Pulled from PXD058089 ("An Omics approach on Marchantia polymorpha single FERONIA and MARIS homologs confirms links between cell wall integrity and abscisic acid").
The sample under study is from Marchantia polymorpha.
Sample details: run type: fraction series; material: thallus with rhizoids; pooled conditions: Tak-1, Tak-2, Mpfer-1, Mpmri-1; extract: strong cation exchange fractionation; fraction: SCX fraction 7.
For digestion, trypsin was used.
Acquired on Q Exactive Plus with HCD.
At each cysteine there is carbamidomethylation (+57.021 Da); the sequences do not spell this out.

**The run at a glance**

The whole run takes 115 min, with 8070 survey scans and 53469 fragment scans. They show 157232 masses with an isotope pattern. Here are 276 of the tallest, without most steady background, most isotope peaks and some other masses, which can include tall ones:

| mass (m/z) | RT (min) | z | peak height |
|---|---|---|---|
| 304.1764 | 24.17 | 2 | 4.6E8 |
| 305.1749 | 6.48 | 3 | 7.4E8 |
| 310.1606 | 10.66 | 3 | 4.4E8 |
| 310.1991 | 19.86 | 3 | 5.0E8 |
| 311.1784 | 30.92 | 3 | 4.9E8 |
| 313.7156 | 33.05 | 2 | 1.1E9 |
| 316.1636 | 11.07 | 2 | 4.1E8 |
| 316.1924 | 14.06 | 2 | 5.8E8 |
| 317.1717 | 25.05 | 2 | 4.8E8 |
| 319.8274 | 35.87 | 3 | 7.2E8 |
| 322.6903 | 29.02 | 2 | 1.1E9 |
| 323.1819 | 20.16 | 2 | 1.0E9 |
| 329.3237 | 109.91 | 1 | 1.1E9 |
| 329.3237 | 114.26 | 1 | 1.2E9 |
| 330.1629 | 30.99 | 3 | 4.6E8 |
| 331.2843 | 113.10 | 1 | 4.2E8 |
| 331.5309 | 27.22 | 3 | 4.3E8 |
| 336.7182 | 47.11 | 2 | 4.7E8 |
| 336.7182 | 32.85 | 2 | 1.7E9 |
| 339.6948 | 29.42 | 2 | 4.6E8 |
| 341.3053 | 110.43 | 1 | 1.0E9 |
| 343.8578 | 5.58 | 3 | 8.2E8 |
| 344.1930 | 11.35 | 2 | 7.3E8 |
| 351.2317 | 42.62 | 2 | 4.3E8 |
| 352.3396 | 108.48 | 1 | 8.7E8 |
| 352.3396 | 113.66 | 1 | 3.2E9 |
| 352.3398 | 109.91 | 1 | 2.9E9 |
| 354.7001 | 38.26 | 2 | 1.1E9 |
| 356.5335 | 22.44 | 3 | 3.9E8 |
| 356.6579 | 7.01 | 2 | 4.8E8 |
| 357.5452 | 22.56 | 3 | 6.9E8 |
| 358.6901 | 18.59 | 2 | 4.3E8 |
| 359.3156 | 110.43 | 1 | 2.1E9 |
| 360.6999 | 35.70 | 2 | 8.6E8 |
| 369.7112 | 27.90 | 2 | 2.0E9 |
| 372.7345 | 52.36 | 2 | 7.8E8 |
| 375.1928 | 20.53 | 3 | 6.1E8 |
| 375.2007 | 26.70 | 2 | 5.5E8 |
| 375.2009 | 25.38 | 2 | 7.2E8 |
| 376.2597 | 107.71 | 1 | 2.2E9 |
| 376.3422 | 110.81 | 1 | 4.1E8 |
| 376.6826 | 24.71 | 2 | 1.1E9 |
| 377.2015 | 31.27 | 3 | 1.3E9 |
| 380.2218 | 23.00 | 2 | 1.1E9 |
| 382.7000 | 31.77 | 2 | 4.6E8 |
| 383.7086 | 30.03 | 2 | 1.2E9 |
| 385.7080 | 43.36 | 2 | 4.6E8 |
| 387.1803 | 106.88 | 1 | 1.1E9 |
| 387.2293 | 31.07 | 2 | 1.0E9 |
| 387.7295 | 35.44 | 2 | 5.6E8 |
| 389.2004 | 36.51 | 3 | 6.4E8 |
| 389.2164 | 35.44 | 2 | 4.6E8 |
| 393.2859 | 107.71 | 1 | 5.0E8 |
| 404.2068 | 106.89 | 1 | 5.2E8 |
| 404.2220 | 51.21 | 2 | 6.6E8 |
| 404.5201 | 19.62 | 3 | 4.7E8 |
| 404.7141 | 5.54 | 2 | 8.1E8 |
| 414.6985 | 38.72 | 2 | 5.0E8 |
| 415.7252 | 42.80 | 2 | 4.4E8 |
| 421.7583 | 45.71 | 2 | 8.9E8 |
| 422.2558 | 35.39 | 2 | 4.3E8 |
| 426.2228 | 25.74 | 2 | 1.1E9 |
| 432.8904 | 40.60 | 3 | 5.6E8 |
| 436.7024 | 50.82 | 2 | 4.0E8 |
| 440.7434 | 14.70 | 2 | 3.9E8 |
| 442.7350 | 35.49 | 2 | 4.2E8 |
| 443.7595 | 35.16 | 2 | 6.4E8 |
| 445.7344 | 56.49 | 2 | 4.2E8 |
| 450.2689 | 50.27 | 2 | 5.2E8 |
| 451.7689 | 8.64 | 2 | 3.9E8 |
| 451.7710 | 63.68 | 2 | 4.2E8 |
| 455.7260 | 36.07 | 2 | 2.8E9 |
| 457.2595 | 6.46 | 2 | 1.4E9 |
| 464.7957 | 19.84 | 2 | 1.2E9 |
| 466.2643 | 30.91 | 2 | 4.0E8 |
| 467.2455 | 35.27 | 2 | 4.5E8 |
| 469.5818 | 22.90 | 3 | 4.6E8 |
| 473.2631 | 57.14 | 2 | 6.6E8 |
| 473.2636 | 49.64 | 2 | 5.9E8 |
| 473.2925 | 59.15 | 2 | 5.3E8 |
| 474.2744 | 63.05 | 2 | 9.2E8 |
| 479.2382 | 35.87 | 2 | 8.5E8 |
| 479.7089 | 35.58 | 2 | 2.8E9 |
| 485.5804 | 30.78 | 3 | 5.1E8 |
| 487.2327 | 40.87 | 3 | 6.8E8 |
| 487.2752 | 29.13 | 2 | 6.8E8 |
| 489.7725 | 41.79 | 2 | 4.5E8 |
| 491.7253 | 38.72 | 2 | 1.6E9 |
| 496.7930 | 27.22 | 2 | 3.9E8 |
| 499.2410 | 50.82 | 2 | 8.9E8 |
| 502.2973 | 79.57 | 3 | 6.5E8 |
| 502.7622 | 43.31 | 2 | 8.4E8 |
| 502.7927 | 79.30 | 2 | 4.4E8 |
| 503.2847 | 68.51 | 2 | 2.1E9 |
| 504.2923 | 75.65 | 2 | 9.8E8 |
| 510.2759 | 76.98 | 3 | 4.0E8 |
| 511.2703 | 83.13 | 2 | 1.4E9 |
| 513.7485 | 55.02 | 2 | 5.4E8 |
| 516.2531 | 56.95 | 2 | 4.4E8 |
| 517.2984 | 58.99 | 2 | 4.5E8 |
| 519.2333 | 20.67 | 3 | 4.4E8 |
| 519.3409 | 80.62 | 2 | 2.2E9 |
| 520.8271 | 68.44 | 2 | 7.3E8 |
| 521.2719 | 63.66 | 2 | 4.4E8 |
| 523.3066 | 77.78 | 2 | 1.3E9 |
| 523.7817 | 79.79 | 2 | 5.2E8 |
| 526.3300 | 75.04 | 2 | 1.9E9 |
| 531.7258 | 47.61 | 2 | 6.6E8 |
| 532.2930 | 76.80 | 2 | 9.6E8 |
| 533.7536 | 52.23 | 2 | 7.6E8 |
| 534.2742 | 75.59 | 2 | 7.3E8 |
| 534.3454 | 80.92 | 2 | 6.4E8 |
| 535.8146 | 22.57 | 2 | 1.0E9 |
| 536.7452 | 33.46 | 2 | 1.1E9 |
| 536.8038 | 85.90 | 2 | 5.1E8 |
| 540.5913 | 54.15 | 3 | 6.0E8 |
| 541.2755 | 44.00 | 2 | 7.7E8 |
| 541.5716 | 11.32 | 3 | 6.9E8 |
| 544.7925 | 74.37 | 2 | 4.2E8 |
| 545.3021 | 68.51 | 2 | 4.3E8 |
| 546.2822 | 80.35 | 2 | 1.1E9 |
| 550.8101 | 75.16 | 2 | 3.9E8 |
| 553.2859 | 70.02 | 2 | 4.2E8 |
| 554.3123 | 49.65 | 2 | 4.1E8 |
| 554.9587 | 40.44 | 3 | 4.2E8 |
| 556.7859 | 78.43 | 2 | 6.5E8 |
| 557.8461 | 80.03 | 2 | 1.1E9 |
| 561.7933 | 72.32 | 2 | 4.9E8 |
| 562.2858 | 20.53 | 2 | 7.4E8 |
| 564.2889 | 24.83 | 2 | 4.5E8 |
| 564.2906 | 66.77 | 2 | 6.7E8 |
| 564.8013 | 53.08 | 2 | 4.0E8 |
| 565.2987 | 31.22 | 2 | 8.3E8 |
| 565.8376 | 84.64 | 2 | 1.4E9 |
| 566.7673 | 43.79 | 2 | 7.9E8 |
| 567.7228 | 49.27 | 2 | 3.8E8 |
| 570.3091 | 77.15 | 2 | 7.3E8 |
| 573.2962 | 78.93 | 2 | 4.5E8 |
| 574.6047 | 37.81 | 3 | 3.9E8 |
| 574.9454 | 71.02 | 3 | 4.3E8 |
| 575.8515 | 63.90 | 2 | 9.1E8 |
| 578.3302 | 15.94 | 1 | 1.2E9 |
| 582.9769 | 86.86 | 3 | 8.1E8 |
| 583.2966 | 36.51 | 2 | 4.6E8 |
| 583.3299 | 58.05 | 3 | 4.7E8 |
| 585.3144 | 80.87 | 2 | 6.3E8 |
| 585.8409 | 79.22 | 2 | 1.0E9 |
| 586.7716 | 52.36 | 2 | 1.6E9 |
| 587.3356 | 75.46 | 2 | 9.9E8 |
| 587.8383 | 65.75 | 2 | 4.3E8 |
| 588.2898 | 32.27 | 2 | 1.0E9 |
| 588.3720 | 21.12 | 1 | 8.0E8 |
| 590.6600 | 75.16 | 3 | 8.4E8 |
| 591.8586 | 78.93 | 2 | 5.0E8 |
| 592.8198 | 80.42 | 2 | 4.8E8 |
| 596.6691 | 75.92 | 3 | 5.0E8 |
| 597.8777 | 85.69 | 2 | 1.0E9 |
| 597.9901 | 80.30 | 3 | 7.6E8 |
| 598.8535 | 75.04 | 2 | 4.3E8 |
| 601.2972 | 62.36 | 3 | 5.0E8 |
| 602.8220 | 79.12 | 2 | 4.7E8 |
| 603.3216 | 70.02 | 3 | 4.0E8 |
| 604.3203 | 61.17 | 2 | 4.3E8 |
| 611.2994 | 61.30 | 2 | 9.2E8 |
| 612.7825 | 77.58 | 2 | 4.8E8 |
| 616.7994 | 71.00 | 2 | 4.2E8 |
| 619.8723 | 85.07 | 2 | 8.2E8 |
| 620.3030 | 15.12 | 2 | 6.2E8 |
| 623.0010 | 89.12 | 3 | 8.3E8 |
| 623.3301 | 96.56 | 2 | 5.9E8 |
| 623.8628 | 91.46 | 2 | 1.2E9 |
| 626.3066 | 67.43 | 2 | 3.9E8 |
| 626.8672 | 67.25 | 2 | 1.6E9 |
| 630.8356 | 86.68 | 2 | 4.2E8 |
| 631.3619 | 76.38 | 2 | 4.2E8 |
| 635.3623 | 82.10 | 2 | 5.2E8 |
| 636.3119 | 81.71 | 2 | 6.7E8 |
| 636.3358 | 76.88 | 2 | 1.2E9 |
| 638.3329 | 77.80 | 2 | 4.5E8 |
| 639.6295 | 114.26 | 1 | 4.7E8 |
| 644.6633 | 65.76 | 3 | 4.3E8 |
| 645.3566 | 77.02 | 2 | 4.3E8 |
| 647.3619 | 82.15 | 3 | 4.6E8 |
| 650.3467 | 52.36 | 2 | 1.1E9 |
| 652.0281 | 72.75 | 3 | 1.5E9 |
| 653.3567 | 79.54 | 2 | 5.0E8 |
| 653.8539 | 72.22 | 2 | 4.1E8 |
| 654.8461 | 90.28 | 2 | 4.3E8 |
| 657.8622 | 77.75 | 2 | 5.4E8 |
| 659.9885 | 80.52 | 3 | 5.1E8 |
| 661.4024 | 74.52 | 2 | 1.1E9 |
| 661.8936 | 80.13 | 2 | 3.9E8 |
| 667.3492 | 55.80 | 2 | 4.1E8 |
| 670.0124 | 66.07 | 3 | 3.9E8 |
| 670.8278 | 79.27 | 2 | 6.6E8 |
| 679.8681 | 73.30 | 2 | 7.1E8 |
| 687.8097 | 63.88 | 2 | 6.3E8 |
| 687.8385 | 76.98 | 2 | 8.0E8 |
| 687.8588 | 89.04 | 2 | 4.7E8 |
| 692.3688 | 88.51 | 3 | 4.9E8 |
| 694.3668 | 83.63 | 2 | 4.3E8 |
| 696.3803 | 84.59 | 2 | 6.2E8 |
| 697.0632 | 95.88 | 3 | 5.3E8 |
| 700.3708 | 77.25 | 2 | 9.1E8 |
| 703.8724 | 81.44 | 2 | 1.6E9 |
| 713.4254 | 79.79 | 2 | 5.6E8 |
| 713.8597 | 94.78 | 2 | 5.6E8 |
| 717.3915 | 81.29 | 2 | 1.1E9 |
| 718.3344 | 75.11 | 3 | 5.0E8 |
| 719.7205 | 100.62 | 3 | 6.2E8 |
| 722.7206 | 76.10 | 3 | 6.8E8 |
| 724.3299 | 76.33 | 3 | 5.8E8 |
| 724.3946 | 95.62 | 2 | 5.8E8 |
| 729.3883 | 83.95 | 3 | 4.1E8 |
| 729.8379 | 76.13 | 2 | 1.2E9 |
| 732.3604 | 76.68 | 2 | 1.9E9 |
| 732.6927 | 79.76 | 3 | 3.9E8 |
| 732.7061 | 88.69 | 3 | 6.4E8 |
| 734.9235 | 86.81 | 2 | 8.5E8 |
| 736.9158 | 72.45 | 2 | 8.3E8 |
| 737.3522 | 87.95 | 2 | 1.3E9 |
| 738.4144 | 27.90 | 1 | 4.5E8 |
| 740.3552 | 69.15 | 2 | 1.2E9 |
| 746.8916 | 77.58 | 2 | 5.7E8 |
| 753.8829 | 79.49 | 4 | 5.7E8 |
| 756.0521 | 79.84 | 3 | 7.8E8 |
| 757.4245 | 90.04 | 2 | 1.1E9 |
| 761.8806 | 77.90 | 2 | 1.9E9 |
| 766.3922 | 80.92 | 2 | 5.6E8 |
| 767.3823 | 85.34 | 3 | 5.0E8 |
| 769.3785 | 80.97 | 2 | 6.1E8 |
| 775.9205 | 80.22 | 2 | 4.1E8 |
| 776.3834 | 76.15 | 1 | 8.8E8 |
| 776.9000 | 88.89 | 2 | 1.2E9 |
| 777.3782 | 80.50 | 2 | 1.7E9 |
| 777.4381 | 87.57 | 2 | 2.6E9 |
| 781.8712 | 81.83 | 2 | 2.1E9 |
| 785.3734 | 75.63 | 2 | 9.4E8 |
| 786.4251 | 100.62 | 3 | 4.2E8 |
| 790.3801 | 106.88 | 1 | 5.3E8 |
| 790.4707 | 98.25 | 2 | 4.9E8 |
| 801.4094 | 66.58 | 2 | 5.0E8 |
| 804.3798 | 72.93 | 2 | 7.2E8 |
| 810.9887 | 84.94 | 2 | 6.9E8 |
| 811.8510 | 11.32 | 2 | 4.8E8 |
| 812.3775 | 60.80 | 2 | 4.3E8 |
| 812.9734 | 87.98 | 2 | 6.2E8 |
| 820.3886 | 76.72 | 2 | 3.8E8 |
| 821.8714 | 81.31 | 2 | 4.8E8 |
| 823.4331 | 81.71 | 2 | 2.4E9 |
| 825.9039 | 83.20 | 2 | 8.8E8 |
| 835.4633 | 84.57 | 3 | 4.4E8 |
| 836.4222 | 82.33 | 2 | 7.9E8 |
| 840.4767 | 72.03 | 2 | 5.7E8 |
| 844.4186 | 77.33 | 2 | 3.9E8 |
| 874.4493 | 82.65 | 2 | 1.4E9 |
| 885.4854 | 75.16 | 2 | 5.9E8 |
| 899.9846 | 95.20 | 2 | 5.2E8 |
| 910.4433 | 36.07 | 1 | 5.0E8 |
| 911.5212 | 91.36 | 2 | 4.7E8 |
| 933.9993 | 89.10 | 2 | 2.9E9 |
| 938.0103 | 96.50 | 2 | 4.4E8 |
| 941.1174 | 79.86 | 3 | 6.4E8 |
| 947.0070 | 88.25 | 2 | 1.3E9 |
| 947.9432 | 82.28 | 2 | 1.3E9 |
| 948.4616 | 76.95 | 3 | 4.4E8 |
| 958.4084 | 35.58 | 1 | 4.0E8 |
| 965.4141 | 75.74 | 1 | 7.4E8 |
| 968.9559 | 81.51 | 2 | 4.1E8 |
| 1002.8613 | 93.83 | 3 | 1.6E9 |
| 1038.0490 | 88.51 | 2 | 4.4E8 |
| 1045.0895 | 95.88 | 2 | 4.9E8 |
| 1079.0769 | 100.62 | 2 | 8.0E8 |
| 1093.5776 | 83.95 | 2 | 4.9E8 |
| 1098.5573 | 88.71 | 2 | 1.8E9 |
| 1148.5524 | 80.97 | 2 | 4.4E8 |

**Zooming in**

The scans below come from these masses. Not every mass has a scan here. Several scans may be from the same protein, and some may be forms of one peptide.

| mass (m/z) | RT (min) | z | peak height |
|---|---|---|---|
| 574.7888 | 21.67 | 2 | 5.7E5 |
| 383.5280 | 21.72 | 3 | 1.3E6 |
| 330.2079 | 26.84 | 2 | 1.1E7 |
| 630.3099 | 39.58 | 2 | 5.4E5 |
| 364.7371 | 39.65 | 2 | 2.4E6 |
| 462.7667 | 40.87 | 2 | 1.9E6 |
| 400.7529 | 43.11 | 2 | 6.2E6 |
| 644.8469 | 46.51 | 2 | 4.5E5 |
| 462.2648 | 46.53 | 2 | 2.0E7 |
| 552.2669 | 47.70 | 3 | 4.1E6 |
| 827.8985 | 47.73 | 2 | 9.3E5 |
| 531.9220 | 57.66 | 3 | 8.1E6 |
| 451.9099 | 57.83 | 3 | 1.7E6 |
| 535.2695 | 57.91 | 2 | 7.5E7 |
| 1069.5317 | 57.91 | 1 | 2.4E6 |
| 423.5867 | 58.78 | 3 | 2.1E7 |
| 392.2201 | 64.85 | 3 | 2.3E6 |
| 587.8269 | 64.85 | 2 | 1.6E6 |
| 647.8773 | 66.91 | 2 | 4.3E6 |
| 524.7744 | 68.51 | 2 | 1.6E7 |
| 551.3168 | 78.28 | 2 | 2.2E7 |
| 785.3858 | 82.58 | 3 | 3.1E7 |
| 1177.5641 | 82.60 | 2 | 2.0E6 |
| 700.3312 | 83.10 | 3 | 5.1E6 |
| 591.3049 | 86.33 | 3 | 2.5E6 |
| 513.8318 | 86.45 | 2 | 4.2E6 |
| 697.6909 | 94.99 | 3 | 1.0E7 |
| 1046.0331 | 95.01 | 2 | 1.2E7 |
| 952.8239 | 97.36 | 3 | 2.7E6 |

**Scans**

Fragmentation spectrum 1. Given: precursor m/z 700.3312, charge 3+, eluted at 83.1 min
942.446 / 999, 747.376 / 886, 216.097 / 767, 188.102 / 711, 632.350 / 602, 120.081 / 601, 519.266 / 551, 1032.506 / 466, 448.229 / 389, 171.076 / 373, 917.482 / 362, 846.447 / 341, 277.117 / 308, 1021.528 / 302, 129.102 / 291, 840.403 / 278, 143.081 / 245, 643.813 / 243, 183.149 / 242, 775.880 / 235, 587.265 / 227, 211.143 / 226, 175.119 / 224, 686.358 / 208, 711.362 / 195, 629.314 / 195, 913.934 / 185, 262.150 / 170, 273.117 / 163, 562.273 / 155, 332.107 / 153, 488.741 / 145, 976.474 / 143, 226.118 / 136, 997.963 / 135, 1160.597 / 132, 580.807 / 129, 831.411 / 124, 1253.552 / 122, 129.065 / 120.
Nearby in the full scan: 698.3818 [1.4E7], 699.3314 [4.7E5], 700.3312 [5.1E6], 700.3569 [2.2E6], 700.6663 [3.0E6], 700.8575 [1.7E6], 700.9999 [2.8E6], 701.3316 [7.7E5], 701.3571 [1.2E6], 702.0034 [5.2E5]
Best match: NTGFEEFNKDAVDLAWSR
Probability: 0.99
Interpreted peaks: 120.081: imm(F), 175.119: y1, 188.102: a2, 216.097: b2, 262.150: y2, 273.117: b3, 277.117: internal FE, 448.229: y3, 519.266: y4, 580.807: y10++, 629.314: y11-NH3++, 632.350: y5, 711.362: y12++, 747.376: y6, 775.880: y13++, 840.403: y14++, 846.447: y7, 913.934: y15++, 917.482: y8, 942.446: y16++, 1032.506: y9, 1160.597: y10

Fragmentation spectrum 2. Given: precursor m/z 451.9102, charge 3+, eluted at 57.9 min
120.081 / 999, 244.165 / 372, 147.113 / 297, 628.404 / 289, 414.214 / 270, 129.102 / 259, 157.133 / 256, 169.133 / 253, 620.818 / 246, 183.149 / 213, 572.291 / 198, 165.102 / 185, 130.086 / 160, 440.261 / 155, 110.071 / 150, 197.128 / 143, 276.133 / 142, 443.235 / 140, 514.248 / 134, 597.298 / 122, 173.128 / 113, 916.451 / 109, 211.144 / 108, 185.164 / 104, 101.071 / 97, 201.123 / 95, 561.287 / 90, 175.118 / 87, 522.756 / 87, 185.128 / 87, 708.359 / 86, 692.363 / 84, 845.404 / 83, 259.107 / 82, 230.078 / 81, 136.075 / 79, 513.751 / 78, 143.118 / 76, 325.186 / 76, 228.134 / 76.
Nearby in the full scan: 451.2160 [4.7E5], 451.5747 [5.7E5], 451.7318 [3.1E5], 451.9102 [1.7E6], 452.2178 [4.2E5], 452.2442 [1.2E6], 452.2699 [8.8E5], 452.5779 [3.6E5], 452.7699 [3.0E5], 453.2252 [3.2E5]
Best match: IPVQAHFGELDK
Probability: 0.99
Interpreted peaks: 101.071: imm(Q), 110.071: imm(H), 120.081: imm(F), 129.102: y1-H2O, 130.086: y1-NH3, 147.113: y1, 169.133: internal PV-CO, 183.149: a2, 197.128: internal PV, 211.144: b2, 228.134: internal VQ, 325.186: internal PVQ, 414.214: y11+++, 513.751: y9-H2O++, 514.248: y9-NH3++, 522.756: y9++, 561.287: y5, 572.291: y10++, 620.818: y11++, 708.359: y6, 916.451: y8

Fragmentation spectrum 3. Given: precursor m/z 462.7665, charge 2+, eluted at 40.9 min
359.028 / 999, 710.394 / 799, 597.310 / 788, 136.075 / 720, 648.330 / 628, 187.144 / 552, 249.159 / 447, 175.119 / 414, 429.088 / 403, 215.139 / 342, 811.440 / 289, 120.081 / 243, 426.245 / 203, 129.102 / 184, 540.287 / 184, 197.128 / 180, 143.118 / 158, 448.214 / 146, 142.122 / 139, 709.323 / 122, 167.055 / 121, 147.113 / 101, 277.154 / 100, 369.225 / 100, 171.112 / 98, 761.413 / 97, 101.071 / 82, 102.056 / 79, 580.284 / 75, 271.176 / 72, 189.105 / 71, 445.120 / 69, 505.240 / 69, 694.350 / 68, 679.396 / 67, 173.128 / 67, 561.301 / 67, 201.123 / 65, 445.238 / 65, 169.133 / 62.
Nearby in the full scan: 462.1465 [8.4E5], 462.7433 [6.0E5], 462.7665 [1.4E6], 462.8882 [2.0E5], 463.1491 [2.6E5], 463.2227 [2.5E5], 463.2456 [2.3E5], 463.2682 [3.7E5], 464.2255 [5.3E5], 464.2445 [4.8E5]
Best match: LTLGNGPPR
Probability: 0.99
Interpreted peaks: 143.118: internal LG-CO, 171.112: internal LG, 175.119: y1, 187.144: a2, 197.128: b2-H2O, 215.139: b2, 369.225: y3, 426.245: y4, 540.287: y5, 580.284: y6-NH3, 597.310: y6, 710.394: y7, 811.440: y8

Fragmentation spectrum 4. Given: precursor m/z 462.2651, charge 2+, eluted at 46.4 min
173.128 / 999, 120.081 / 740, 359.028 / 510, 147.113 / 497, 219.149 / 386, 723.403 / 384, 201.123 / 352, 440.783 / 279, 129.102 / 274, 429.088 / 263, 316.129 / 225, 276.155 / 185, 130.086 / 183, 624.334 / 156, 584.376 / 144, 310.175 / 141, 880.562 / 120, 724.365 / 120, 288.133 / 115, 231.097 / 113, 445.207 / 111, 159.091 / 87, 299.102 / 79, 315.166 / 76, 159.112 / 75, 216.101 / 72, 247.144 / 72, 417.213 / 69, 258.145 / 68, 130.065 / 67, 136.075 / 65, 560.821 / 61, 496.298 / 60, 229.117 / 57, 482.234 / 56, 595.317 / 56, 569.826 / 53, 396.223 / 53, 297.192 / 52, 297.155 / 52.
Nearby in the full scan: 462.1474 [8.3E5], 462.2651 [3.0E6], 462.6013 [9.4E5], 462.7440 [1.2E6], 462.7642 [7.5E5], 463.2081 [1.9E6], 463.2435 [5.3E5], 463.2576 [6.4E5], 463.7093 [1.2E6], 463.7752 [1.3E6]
Best match: SLVNTVYK
Probability: 0.98
Interpreted peaks: 129.102: y1-H2O, 130.086: y1-NH3, 136.075: imm(Y), 147.113: y1, 173.128: a2, 201.123: b2, 297.155: internal VNT-H2O, 310.175: y2, 315.166: internal VNT, 396.223: b4-H2O, 624.334: y5, 723.403: y6

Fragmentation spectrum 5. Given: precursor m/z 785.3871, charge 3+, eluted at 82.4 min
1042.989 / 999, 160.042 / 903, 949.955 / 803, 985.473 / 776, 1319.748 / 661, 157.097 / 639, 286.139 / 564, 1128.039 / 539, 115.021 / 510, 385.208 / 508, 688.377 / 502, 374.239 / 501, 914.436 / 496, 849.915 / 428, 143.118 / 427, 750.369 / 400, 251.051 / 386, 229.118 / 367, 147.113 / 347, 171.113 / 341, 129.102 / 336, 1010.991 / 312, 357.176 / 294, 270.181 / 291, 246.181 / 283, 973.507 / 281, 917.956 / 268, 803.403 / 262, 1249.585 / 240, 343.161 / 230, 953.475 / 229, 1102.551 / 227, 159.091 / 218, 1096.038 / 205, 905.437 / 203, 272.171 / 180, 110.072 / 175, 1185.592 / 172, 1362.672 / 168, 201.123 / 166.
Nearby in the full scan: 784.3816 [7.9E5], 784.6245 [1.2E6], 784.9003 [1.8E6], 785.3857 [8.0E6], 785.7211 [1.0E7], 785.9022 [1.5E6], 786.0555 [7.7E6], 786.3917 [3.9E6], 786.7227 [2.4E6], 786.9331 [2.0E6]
Best match: VGLDAAEAQHLM[+15.9949]EGLDWQGAVK
Probability: 0.99
Interpreted peaks: 110.072: imm(H), 129.102: a2, 143.118: internal GL-CO, 147.113: y1, 157.097: b2, 159.091: imm(W), 171.113: internal GL, 201.123: internal LD-CO, 229.118: internal LD, 246.181: y2, 270.181: b3, 286.139: internal GLD, 343.161: internal AAEA, 357.176: internal GLDA, 374.239: y4, 385.208: b4, 688.377: y6, 750.369: y13++, 803.403: y7, 849.915: y15++, 905.437: y16-H2O++, 914.436: y16++, 917.956: y17-CH4SO++, 949.955: y17++, 953.475: y18-CH4SO++, 973.507: y9, 985.473: y18++, 1010.991: y19-CH4SO++, 1042.989: y19++, 1096.038: y21-CH4SO++, 1102.551: y10, 1128.039: y21++, 1185.592: y11-CH4SO, 1249.585: y11, 1362.672: y12

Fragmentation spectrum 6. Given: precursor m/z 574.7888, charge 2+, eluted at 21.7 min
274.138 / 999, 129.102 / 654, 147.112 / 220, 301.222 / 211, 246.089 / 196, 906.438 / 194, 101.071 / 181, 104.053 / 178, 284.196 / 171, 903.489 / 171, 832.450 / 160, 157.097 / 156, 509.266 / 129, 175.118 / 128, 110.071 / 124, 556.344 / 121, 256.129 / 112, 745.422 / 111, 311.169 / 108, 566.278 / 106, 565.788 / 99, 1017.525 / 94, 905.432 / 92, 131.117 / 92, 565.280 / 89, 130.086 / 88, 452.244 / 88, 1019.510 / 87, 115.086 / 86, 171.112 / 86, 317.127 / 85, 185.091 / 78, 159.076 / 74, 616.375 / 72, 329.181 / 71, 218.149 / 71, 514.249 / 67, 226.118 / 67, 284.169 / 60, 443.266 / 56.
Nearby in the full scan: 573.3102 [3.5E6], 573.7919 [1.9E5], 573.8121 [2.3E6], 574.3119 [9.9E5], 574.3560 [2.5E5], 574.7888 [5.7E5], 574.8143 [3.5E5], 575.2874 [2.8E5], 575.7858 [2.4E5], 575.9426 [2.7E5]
Best match: MNASEEAIKR
Probability: 0.99
Interpreted peaks: 104.053: imm(M), 175.118: y1, 246.089: b2, 317.127: b3, 452.244: y8++, 509.266: y9++, 565.788: precursor-H2O++, 566.278: precursor-NH3++, 616.375: y5, 745.422: y6, 832.450: y7, 903.489: y8, 1017.525: y9

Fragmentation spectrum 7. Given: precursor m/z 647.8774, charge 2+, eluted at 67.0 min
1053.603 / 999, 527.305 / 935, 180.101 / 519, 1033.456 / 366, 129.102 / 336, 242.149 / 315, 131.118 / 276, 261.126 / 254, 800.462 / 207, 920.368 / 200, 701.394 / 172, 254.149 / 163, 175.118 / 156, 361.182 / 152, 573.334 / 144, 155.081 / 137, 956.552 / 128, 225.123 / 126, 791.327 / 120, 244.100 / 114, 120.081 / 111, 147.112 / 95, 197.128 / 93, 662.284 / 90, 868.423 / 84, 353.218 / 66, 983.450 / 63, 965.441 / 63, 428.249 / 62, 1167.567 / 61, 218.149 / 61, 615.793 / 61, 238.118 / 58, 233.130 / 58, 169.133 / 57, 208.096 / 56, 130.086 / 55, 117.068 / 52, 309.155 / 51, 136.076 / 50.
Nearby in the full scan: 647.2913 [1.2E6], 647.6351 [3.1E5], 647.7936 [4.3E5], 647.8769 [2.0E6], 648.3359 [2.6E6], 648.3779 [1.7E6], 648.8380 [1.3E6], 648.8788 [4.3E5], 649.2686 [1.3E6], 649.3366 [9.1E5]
Best match: LQPGVVQGIVER
Probability: 0.99
Interpreted peaks: 155.081: internal PG, 175.118: y1, 225.123: b2-NH3, 242.149: b2, 254.149: internal PGV, 353.218: internal PGVV, 527.305: y10++, 573.334: y5, 701.394: y6, 800.462: y7, 956.552: y9, 1053.603: y10

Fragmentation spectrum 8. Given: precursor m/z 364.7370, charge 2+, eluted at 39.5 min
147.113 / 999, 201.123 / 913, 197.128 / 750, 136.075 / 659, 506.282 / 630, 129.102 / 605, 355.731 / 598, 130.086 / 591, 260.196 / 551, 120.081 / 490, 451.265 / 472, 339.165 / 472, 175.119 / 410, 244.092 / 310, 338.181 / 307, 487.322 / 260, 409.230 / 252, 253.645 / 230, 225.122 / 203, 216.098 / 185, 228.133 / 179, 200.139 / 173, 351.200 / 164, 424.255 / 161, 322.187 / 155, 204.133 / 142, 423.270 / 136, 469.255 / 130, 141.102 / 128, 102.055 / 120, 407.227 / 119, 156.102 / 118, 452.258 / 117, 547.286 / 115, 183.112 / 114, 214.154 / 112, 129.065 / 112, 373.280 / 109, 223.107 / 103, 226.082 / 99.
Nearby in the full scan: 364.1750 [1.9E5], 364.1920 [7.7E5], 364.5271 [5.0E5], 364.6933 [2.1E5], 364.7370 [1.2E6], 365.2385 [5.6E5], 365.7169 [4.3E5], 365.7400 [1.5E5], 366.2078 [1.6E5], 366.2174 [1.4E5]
Best match: QLVGALK
Probability: 0.90
Interpreted peaks: 129.102: y1-H2O, 130.086: y1-NH3, 147.113: y1, 214.154: a2, 225.122: b2-NH3, 228.133: internal VGA, 260.196: y2, 355.731: precursor-H2O++, 451.265: b5-H2O, 452.258: b5-NH3, 487.322: y5

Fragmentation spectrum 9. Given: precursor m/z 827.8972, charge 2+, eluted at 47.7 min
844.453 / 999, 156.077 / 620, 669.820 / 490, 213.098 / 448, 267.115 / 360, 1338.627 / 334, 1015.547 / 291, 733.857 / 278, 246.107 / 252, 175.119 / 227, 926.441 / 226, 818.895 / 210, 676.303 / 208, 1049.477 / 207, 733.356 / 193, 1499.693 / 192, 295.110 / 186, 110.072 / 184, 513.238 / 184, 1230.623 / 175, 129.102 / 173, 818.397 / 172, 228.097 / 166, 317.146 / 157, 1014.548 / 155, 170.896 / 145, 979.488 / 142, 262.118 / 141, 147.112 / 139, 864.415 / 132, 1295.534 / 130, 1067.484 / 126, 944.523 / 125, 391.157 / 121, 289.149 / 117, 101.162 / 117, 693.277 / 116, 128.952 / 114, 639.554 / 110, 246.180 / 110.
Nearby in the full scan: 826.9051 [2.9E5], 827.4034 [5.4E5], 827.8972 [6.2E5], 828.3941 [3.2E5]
Best match: TSGAPSEVHIYSNVGH
Probability: 0.99
Interpreted peaks: 110.072: imm(H), 156.077: y1, 213.098: y2, 228.097: b3-H2O, 246.107: b3, 289.149: a4, 317.146: b4, 513.238: y5, 669.820: y12++, 676.303: y6, 733.857: y14++, 818.895: precursor-H2O++, 926.441: y8, 979.488: b10, 1338.627: y12, 1499.693: b15

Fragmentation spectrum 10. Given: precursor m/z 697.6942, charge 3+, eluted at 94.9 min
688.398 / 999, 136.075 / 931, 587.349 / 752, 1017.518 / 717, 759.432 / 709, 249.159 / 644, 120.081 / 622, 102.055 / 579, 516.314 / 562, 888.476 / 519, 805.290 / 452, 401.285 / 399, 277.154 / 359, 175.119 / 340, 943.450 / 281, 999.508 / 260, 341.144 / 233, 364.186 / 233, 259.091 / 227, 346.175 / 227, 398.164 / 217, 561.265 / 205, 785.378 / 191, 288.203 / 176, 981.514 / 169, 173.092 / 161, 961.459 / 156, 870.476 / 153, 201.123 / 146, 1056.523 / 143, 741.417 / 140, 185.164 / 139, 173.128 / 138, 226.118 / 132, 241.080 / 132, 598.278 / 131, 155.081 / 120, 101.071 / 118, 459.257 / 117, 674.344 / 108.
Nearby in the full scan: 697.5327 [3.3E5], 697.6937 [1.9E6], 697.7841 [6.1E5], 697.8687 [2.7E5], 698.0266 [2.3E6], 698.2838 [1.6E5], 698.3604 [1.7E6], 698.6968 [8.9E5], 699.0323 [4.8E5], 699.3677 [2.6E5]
Best match: YLSLGPQDSIEEATADLLR
Probability: 0.99
Interpreted peaks: 101.071: imm(Q), 102.055: imm(E), 136.075: imm(Y), 155.081: internal GP, 173.092: internal AT, 173.128: internal LS-CO, 175.119: y1, 201.123: internal LS, 226.118: internal PQ, 241.080: internal EE-H2O, 249.159: a2, 259.091: internal EE, 277.154: b2, 288.203: y2, 341.144: internal PQD, 346.175: b3-H2O, 364.186: b3, 398.164: internal GPQD, 401.285: y3, 459.257: b4-H2O, 516.314: y4, 587.349: y5, 688.398: y6, 741.417: y7-H2O, 759.432: y7, 888.476: y8, 943.450: b9-H2O, 961.459: b9, 999.508: y9-H2O, 1017.518: y9

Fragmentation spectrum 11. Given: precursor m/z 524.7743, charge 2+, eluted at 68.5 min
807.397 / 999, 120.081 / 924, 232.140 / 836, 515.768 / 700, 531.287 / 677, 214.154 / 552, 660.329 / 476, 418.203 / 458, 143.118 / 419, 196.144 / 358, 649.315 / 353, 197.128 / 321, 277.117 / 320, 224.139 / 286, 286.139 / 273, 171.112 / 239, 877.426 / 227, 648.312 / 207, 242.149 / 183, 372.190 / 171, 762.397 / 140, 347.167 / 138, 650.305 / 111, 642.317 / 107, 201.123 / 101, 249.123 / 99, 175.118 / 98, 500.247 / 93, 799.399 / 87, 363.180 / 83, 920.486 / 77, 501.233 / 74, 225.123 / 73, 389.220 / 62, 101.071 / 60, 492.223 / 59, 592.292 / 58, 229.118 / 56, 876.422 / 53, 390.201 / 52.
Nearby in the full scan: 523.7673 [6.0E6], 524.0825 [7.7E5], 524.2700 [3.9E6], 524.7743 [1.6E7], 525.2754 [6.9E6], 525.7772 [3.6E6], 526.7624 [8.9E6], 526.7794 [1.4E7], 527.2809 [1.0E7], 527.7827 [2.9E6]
Best match: QLFELADGR
Probability: 0.99
Interpreted peaks: 101.071: a1, 120.081: imm(F), 175.118: y1, 214.154: a2, 224.139: b2-H2O, 225.123: b2-NH3, 232.140: y2, 242.149: b2, 249.123: internal FE-CO, 277.117: internal FE, 347.167: y3, 372.190: b3-NH3, 389.220: b3, 390.201: internal LFE, 418.203: y4, 500.247: b4-H2O, 501.233: b4-NH3, 515.768: precursor-H2O++, 531.287: y5, 642.317: y6-H2O, 660.329: y6, 799.399: b7-H2O, 807.397: y7, 920.486: y8

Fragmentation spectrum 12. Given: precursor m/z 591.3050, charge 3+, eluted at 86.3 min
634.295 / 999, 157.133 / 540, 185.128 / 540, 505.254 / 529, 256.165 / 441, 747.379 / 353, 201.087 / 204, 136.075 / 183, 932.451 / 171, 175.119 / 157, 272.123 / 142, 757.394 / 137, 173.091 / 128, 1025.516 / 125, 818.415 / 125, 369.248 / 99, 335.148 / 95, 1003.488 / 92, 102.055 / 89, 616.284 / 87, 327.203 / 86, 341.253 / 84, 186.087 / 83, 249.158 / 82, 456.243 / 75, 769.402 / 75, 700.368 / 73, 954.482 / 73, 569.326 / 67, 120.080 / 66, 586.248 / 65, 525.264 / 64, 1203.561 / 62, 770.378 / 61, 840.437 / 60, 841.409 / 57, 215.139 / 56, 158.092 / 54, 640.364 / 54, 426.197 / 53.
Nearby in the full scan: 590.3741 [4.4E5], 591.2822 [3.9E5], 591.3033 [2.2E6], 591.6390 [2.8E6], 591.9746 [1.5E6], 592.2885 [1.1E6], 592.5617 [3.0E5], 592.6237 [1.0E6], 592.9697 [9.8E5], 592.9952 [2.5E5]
Best match: ALAIAEAEANAIEGLCR
Probability: 0.99
Interpreted peaks: 102.055: imm(E), 157.133: a2, 158.092: y1-NH3, 173.091: internal AE-CO, 175.119: y1, 185.128: b2, 186.087: internal AN, 201.087: internal AE, 256.165: b3, 272.123: internal AEA, 335.148: y2, 341.253: a4, 369.248: b4, 505.254: y4, 569.326: b6, 616.284: y5-H2O, 634.295: y5, 640.364: b7, 747.379: y6, 769.402: b8, 818.415: y7, 840.437: b9, 932.451: y8, 954.482: b10, 1003.488: y9, 1025.516: b11, 1203.561: y11

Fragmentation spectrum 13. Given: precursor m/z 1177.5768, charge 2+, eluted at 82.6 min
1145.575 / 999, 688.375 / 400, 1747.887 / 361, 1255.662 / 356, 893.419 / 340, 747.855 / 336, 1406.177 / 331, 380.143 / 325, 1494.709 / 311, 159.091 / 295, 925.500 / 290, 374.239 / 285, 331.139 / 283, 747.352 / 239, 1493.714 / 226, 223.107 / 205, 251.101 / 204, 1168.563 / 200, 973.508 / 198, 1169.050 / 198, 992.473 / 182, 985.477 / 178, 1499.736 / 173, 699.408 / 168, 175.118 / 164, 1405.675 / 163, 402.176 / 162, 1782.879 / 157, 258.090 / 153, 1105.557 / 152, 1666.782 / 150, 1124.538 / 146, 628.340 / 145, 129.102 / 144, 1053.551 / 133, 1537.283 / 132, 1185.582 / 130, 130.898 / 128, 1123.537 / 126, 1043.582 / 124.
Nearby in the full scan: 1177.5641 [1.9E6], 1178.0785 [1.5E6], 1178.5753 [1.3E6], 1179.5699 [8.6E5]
Same neutral mass as scan 5, in a different charge state and at about the same time. Shared peaks include scan 5's y4, y6, y9 and y18++.
Best match: VGLDAAEAQHLM[+15.9949]EGLDWQGAVK
Probability: 0.90
Interpreted peaks: 129.102: a2, 159.091: imm(W), 374.239: y4, 688.375: y6, 973.508: y9, 985.477: y18++, 992.473: b10, 1105.557: b11, 1145.575: precursor-CH4SO++, 1168.563: precursor-H2O++, 1169.050: precursor-NH3++, 1185.582: y11-CH4SO, 1499.736: y13, 1666.782: b16

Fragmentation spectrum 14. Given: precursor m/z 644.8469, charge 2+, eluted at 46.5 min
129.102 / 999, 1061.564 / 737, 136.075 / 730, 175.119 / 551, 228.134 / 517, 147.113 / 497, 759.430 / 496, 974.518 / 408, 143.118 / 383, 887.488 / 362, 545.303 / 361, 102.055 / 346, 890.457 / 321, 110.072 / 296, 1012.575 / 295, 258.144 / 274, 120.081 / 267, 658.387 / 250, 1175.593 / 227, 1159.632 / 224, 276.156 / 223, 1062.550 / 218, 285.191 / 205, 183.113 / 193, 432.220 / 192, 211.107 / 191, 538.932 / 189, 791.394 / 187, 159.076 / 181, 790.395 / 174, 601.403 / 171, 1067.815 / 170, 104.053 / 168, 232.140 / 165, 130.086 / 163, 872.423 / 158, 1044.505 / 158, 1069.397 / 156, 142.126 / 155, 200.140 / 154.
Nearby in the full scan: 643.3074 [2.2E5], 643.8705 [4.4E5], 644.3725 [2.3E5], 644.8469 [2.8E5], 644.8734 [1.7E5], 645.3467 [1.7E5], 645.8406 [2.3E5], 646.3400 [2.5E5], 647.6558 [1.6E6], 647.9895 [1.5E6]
Best match: INSSQTLLQER
Probability: 0.99
Interpreted peaks: 102.055: imm(E), 175.119: y1, 200.140: a2, 211.107: b2-NH3, 228.134: b2, 432.220: y3, 545.303: y4, 658.387: y5, 759.430: y6, 887.488: y7, 974.518: y8, 1061.564: y9, 1175.593: y10

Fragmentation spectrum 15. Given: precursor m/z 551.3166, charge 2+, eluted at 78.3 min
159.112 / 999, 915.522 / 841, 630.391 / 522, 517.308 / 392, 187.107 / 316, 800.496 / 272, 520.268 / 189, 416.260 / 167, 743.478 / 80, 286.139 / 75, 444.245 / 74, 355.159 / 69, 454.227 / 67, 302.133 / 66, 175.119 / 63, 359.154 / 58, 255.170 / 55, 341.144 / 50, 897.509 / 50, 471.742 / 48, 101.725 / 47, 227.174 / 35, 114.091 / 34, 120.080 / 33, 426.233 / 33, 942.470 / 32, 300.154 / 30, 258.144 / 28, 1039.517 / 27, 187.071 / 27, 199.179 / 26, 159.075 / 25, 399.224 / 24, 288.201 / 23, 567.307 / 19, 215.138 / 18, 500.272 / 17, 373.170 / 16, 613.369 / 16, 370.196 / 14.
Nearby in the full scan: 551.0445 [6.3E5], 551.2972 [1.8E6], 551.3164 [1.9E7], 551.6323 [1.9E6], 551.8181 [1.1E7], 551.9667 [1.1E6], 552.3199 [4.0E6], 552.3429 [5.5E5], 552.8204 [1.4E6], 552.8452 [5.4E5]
Best match: SVDGLLTGALR
Probability: 0.99
Interpreted peaks: 159.075: internal TG, 159.112: a2, 175.119: y1, 187.107: b2, 199.179: internal LL-CO, 215.138: internal LT, 227.174: internal LL, 286.139: internal DGL, 288.201: y2, 302.133: b3, 341.144: b4-H2O, 359.154: b4, 399.224: internal DGLL, 416.260: y4, 454.227: b5-H2O, 517.308: y5, 567.307: b6-H2O, 613.369: y6-NH3, 630.391: y6, 743.478: y7, 800.496: y8, 897.509: y9-H2O, 915.522: y9

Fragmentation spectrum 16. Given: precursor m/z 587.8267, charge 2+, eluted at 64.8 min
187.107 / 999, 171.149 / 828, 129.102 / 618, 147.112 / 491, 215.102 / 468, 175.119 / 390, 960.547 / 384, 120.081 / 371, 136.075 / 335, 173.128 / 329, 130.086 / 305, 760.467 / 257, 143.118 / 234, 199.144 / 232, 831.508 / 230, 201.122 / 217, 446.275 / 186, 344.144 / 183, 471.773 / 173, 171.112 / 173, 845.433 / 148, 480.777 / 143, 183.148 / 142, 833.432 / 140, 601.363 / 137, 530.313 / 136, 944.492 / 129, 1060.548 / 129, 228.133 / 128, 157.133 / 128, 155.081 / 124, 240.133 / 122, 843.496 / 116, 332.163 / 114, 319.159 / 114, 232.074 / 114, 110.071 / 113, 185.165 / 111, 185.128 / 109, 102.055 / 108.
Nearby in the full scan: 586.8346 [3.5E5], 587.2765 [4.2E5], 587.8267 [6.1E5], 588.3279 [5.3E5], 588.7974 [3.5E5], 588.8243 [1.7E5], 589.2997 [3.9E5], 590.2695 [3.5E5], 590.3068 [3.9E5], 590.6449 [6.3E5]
Best match: DVEASVKWLK
Probability: 0.99
Interpreted peaks: 102.055: imm(E), 129.102: y1-H2O, 130.086: y1-NH3, 147.112: y1, 187.107: a2, 215.102: b2, 344.144: b3, 446.275: y3, 471.773: y8-H2O++, 480.777: y8++, 530.313: y9++, 760.467: y6, 831.508: y7, 960.547: y8

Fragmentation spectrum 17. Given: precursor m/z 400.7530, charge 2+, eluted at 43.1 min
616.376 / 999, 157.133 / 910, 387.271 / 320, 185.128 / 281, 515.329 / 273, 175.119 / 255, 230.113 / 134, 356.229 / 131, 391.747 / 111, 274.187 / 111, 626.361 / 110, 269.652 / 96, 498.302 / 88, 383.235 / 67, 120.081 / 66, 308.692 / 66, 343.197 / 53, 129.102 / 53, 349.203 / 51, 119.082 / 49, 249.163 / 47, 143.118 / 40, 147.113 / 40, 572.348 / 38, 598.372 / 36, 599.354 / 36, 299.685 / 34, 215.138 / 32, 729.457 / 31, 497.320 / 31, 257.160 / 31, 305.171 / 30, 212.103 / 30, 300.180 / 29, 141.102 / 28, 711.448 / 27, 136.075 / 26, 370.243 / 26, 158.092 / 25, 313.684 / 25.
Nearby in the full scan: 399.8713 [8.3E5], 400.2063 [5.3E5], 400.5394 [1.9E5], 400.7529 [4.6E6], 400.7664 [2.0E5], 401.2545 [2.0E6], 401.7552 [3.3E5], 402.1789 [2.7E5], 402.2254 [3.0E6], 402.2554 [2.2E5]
Best match: ALTQLVR
Probability: 0.98
Interpreted peaks: 157.133: a2, 158.092: y1-NH3, 175.119: y1, 185.128: b2, 212.103: internal TQ-H2O, 215.138: internal LT, 230.113: internal TQ, 257.160: y2-NH3, 274.187: y2, 299.685: y5-H2O++, 300.180: y5-NH3++, 308.692: y5++, 343.197: internal LTQ, 356.229: y6-H2O++, 370.243: y3-NH3, 387.271: y3, 391.747: precursor-H2O++, 497.320: y4-H2O, 498.302: y4-NH3, 515.329: y4, 599.354: y5-NH3, 616.376: y5, 711.448: y6-H2O, 729.457: y6

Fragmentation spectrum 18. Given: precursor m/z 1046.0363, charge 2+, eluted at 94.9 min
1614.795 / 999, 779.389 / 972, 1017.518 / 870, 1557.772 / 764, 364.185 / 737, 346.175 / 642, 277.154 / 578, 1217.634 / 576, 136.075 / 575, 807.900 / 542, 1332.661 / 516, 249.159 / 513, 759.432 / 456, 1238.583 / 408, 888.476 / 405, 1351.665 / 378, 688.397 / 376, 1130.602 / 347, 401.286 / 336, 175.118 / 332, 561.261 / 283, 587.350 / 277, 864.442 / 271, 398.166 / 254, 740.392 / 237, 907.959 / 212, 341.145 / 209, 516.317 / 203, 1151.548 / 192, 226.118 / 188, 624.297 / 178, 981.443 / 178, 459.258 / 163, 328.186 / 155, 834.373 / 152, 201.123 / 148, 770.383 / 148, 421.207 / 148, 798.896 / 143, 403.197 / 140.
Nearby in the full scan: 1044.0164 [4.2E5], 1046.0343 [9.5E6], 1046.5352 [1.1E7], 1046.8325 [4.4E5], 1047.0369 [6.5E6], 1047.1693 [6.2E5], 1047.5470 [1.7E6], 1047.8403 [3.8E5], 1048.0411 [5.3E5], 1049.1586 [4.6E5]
The same neutral mass as scan 10, in a different charge state and at about the same time. The peaks in common include scan 10's y1, y3, y4, y5, y6, y7, y8 and y9.
Best match: YLSLGPQDSIEEATADLLR
Probability: 0.99
Interpreted peaks: 136.075: imm(Y), 175.118: y1, 201.123: internal LS, 226.118: internal PQ, 249.159: a2, 277.154: b2, 341.145: internal PQD, 346.175: b3-H2O, 364.185: b3, 398.166: internal GPQD, 401.286: y3, 459.258: b4-H2O, 516.317: y4, 587.350: y5, 688.397: y6, 759.432: y7, 770.383: y14-H2O++, 779.389: y14++, 798.896: y15-H2O++, 807.900: y15++, 864.442: y16++, 888.476: y8, 907.959: y17++, 1017.518: y9, 1130.602: y10, 1217.634: y11, 1332.661: y12, 1557.772: y14, 1614.795: y15

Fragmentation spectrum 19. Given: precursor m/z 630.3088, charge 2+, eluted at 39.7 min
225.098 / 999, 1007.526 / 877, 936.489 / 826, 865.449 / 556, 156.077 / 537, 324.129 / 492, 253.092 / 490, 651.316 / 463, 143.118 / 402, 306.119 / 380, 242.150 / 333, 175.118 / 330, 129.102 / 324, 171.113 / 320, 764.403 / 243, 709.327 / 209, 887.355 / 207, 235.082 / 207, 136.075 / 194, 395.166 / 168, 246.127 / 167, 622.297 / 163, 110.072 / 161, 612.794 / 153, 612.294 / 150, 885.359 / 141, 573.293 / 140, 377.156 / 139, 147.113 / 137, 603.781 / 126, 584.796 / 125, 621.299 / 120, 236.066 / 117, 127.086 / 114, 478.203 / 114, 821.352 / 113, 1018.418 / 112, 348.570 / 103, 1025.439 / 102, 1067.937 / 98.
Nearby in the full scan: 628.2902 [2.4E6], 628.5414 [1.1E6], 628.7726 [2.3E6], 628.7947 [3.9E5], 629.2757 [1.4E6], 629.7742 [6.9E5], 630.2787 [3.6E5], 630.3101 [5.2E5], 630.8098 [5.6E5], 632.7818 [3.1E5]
Best match: N[+0.9840]HAATIASNGFR
Probability: 0.98
Interpreted peaks: 110.072: imm(H), 175.118: y1, 225.098: a2, 235.082: b2-H2O, 236.066: b2-NH3, 253.092: b2, 306.119: b3-H2O, 324.129: b3, 377.156: b4-H2O, 395.166: b4, 478.203: b5-H2O, 621.299: precursor-H2O++, 651.316: y6, 764.403: y7, 865.449: y8, 936.489: y9, 1007.526: y10

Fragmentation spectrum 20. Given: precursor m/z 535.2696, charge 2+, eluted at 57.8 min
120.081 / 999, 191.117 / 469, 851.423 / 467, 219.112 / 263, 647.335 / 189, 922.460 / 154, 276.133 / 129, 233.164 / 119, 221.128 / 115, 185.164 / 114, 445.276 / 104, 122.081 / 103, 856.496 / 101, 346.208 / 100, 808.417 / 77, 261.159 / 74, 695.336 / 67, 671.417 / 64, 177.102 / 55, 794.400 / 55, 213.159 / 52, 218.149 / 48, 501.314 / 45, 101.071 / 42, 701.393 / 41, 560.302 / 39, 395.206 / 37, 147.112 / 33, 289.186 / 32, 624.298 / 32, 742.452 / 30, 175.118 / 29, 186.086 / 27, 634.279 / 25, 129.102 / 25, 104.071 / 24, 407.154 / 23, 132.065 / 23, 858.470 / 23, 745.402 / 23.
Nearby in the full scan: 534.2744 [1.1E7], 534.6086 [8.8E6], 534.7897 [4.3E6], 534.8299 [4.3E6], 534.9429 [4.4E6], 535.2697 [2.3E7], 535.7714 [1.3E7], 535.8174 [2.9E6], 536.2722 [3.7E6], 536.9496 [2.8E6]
Best match: FAGFSDVGAAK
Probability: 0.99
Interpreted peaks: 120.081: imm(F), 129.102: y1-H2O, 147.112: y1, 191.117: a2, 218.149: y2, 219.112: b2, 276.133: b3, 289.186: y3, 346.208: y4, 407.154: internal GFSD, 445.276: y5, 560.302: y6, 647.335: y7, 794.400: y8, 851.423: y9, 922.460: y10
Likely also present: LVNAGIVQVR, 2+, precursor 534.83. Ions: 175.118: y1, 213.159: b2, 501.314: y4, 671.417: y6, 742.452: y7, 856.496: y8

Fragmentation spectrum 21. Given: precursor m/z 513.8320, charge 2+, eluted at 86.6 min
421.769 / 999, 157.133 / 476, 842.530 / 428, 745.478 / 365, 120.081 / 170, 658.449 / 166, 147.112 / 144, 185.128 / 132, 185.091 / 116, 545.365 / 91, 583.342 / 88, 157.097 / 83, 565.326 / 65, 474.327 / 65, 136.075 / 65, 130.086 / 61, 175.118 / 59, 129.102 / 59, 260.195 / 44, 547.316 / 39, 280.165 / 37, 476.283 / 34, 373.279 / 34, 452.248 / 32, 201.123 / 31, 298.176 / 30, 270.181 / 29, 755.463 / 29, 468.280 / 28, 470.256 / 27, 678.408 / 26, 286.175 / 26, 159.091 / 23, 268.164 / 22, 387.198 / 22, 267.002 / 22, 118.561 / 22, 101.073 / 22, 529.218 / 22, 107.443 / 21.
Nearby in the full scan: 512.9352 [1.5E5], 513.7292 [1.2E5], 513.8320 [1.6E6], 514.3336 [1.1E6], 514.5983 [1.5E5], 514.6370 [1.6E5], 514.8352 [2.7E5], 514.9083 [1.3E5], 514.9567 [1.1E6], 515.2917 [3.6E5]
Best match: AIPSLATLLK
Probability: 0.99
Interpreted peaks: 129.102: y1-H2O, 130.086: y1-NH3, 147.112: y1, 157.097: internal PS-CO, 157.133: a2, 185.091: internal PS, 185.128: b2, 201.123: internal SL, 260.195: y2, 268.164: internal LAT-H2O, 280.165: internal IPS-H2O, 286.175: internal LAT, 298.176: internal IPS, 373.279: y3, 421.769: y8++, 470.256: internal PSLAT, 474.327: y4, 545.365: y5, 583.342: internal PSLATL, 658.449: y6, 745.478: y7, 842.530: y8

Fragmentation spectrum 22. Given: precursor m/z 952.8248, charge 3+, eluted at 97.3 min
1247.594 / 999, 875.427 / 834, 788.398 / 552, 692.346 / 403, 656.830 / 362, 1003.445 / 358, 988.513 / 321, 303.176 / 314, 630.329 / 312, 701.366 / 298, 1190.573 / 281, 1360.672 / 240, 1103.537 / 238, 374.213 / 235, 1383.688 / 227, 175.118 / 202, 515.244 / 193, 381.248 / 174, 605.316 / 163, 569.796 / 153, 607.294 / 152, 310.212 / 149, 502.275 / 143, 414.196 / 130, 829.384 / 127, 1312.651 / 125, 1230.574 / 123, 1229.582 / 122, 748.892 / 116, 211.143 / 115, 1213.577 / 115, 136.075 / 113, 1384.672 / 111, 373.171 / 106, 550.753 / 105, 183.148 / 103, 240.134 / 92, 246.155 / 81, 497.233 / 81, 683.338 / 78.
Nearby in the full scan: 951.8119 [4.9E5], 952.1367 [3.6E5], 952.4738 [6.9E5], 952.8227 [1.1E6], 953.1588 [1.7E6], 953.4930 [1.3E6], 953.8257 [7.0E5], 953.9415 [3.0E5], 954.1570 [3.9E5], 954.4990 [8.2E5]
Best match: SSPAATSCIQPLVALLGSDLSSAQQAGAR
Probability: 0.99
Interpreted peaks: 175.118: y1, 183.148: internal PL-CO, 211.143: internal PL, 240.134: internal PAA, 246.155: y2, 303.176: y3, 310.212: internal PLV, 373.171: internal LGSD, 374.213: y4, 381.248: internal PLVA, 414.196: b5, 497.233: b6-H2O, 502.275: y5, 515.244: b6, 630.329: y6, 701.366: y7, 788.398: y8, 875.427: y9, 988.513: y10, 1003.445: b10, 1103.537: y11, 1190.573: y12, 1213.577: b12, 1229.582: y13-H2O, 1230.574: y13-NH3, 1247.594: y13, 1312.651: b13, 1360.672: y14, 1383.688: b14

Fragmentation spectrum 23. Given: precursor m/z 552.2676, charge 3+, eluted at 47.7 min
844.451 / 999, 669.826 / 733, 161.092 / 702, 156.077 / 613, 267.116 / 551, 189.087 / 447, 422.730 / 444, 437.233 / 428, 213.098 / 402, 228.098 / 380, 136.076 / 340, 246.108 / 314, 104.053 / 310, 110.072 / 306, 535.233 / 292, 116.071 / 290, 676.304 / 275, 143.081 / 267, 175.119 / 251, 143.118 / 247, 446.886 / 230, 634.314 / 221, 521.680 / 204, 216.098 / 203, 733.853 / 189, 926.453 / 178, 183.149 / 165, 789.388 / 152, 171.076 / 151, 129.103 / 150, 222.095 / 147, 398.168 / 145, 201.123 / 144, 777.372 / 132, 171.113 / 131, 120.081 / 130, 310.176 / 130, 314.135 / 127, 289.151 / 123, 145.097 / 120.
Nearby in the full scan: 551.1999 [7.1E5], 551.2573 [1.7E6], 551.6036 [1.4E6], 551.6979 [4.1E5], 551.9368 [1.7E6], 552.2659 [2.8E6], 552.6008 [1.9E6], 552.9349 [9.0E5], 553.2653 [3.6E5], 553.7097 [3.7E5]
The same neutral mass as scan 9, in a different charge state and at about the same time. Shared peaks include scan 9's b3, y1, y2, y6, y8, y12++ and y14++.
Best match: TSGAPSEVHIYSNVGH
Probability: 0.99
Interpreted peaks: 110.072: imm(H), 136.076: imm(Y), 156.077: y1, 161.092: a2, 171.076: b2-H2O, 189.087: b2, 213.098: y2, 216.098: internal SGA, 228.098: b3-H2O, 246.108: b3, 314.135: internal PSE, 669.826: y12++, 676.304: y6, 733.853: y14++, 777.372: y15++, 789.388: y7, 926.453: y8

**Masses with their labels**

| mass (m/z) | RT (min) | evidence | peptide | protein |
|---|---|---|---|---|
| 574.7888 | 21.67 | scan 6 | MNASEEAIKR | Dienelactone hydrolase domain-containing protein (A0A176VGA9) |
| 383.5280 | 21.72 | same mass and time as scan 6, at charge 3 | MNASEEAIKR | Dienelactone hydrolase domain-containing protein (A0A176VGA9) |
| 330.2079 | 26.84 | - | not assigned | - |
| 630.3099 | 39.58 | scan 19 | N[+0.9840]HAATIASNGFR | Dienelactone hydrolase domain-containing protein (A0A176VGA9) |
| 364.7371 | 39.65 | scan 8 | QLVGALK | C2 domain-containing protein (A0A176WMR2) |
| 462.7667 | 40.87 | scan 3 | LTLGNGPPR | C2 domain-containing protein (A0A176WMR2) |
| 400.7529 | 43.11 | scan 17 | ALTQLVR | C2 domain-containing protein (A0A176WMR2) |
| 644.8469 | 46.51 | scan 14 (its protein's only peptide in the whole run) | INSSQTLLQER | PX domain-containing protein (A0A176WEP0) (rests on one peptide) |
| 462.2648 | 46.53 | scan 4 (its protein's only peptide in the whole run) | SLVNTVYK | Uncharacterized protein (A0AAF6B0W9) (rests on one peptide) |
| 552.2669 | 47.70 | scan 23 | TSGAPSEVHIYSNVGH | Dienelactone hydrolase domain-containing protein (A0A176VGA9) |
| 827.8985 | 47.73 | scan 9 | TSGAPSEVHIYSNVGH | Dienelactone hydrolase domain-containing protein (A0A176VGA9) |
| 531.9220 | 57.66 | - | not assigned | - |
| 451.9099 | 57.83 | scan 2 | IPVQAHFGELDK | Dienelactone hydrolase domain-containing protein (A0A176VGA9) |
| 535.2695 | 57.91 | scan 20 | FAGFSDVGAAK | Dienelactone hydrolase domain-containing protein (A0A176VGA9) |
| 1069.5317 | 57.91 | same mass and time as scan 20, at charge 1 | FAGFSDVGAAK | Dienelactone hydrolase domain-containing protein (A0A176VGA9) |
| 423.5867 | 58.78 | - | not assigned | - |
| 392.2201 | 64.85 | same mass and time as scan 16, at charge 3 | DVEASVKWLK | Dienelactone hydrolase domain-containing protein (A0A176VGA9) |
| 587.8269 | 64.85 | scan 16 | DVEASVKWLK | Dienelactone hydrolase domain-containing protein (A0A176VGA9) |
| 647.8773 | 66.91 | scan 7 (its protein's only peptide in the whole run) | LQPGVVQGIVER | RecQ mediated genome instability protein 1 OB-fold domain-containing protein (A0A176WIJ2) (rests on one peptide) |
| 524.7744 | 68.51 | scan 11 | QLFELADGR | C2 domain-containing protein (A0A176WMR2) |
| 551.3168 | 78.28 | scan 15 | SVDGLLTGALR | C2 domain-containing protein (A0A176WMR2) |
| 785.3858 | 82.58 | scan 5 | VGLDAAEAQHLM[+15.9949]EGLDWQGAVK | Dienelactone hydrolase domain-containing protein (A0A176VGA9) |
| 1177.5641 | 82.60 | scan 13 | VGLDAAEAQHLM[+15.9949]EGLDWQGAVK | Dienelactone hydrolase domain-containing protein (A0A176VGA9) |
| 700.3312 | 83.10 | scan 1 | NTGFEEFNKDAVDLAWSR | Dienelactone hydrolase domain-containing protein (A0A176VGA9) |
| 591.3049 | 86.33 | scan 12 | ALAIAEAEANAIEGLCR | C2 domain-containing protein (A0A176WMR2) |
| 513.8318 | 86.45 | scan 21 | AIPSLATLLK | C2 domain-containing protein (A0A176WMR2) |
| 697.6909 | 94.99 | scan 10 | YLSLGPQDSIEEATADLLR | C2 domain-containing protein (A0A176WMR2) |
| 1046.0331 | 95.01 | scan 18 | YLSLGPQDSIEEATADLLR | C2 domain-containing protein (A0A176WMR2) |
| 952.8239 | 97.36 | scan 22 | SSPAATSCIQPLVALLGSDLSSAQQAGAR | C2 domain-containing protein (A0A176WMR2) |

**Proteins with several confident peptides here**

- Scans 1, 2, 5, 6, 9, 13, 16, 19, 20 and 23: 8 peptides of Dienelactone hydrolase domain-containing protein (AXG93_1130s1530, A0A176VGA9). These scans cover residues 100-111, 122-153, 204-226, 234-249, 252-261 and 264-281 of its 292 residues.
- Scans 3, 8, 10, 11, 12, 15, 17, 18, 21 and 22: 9 peptides of C2 domain-containing protein (AXG93_1921s1210, A0A176WMR2). These scans cover residues 223-231, 347-357, 738-744, 1241-1250, 1389-1407, 1499-1515, 1545-1573, 2099-2105 and 2197-2205 of its 2294 residues.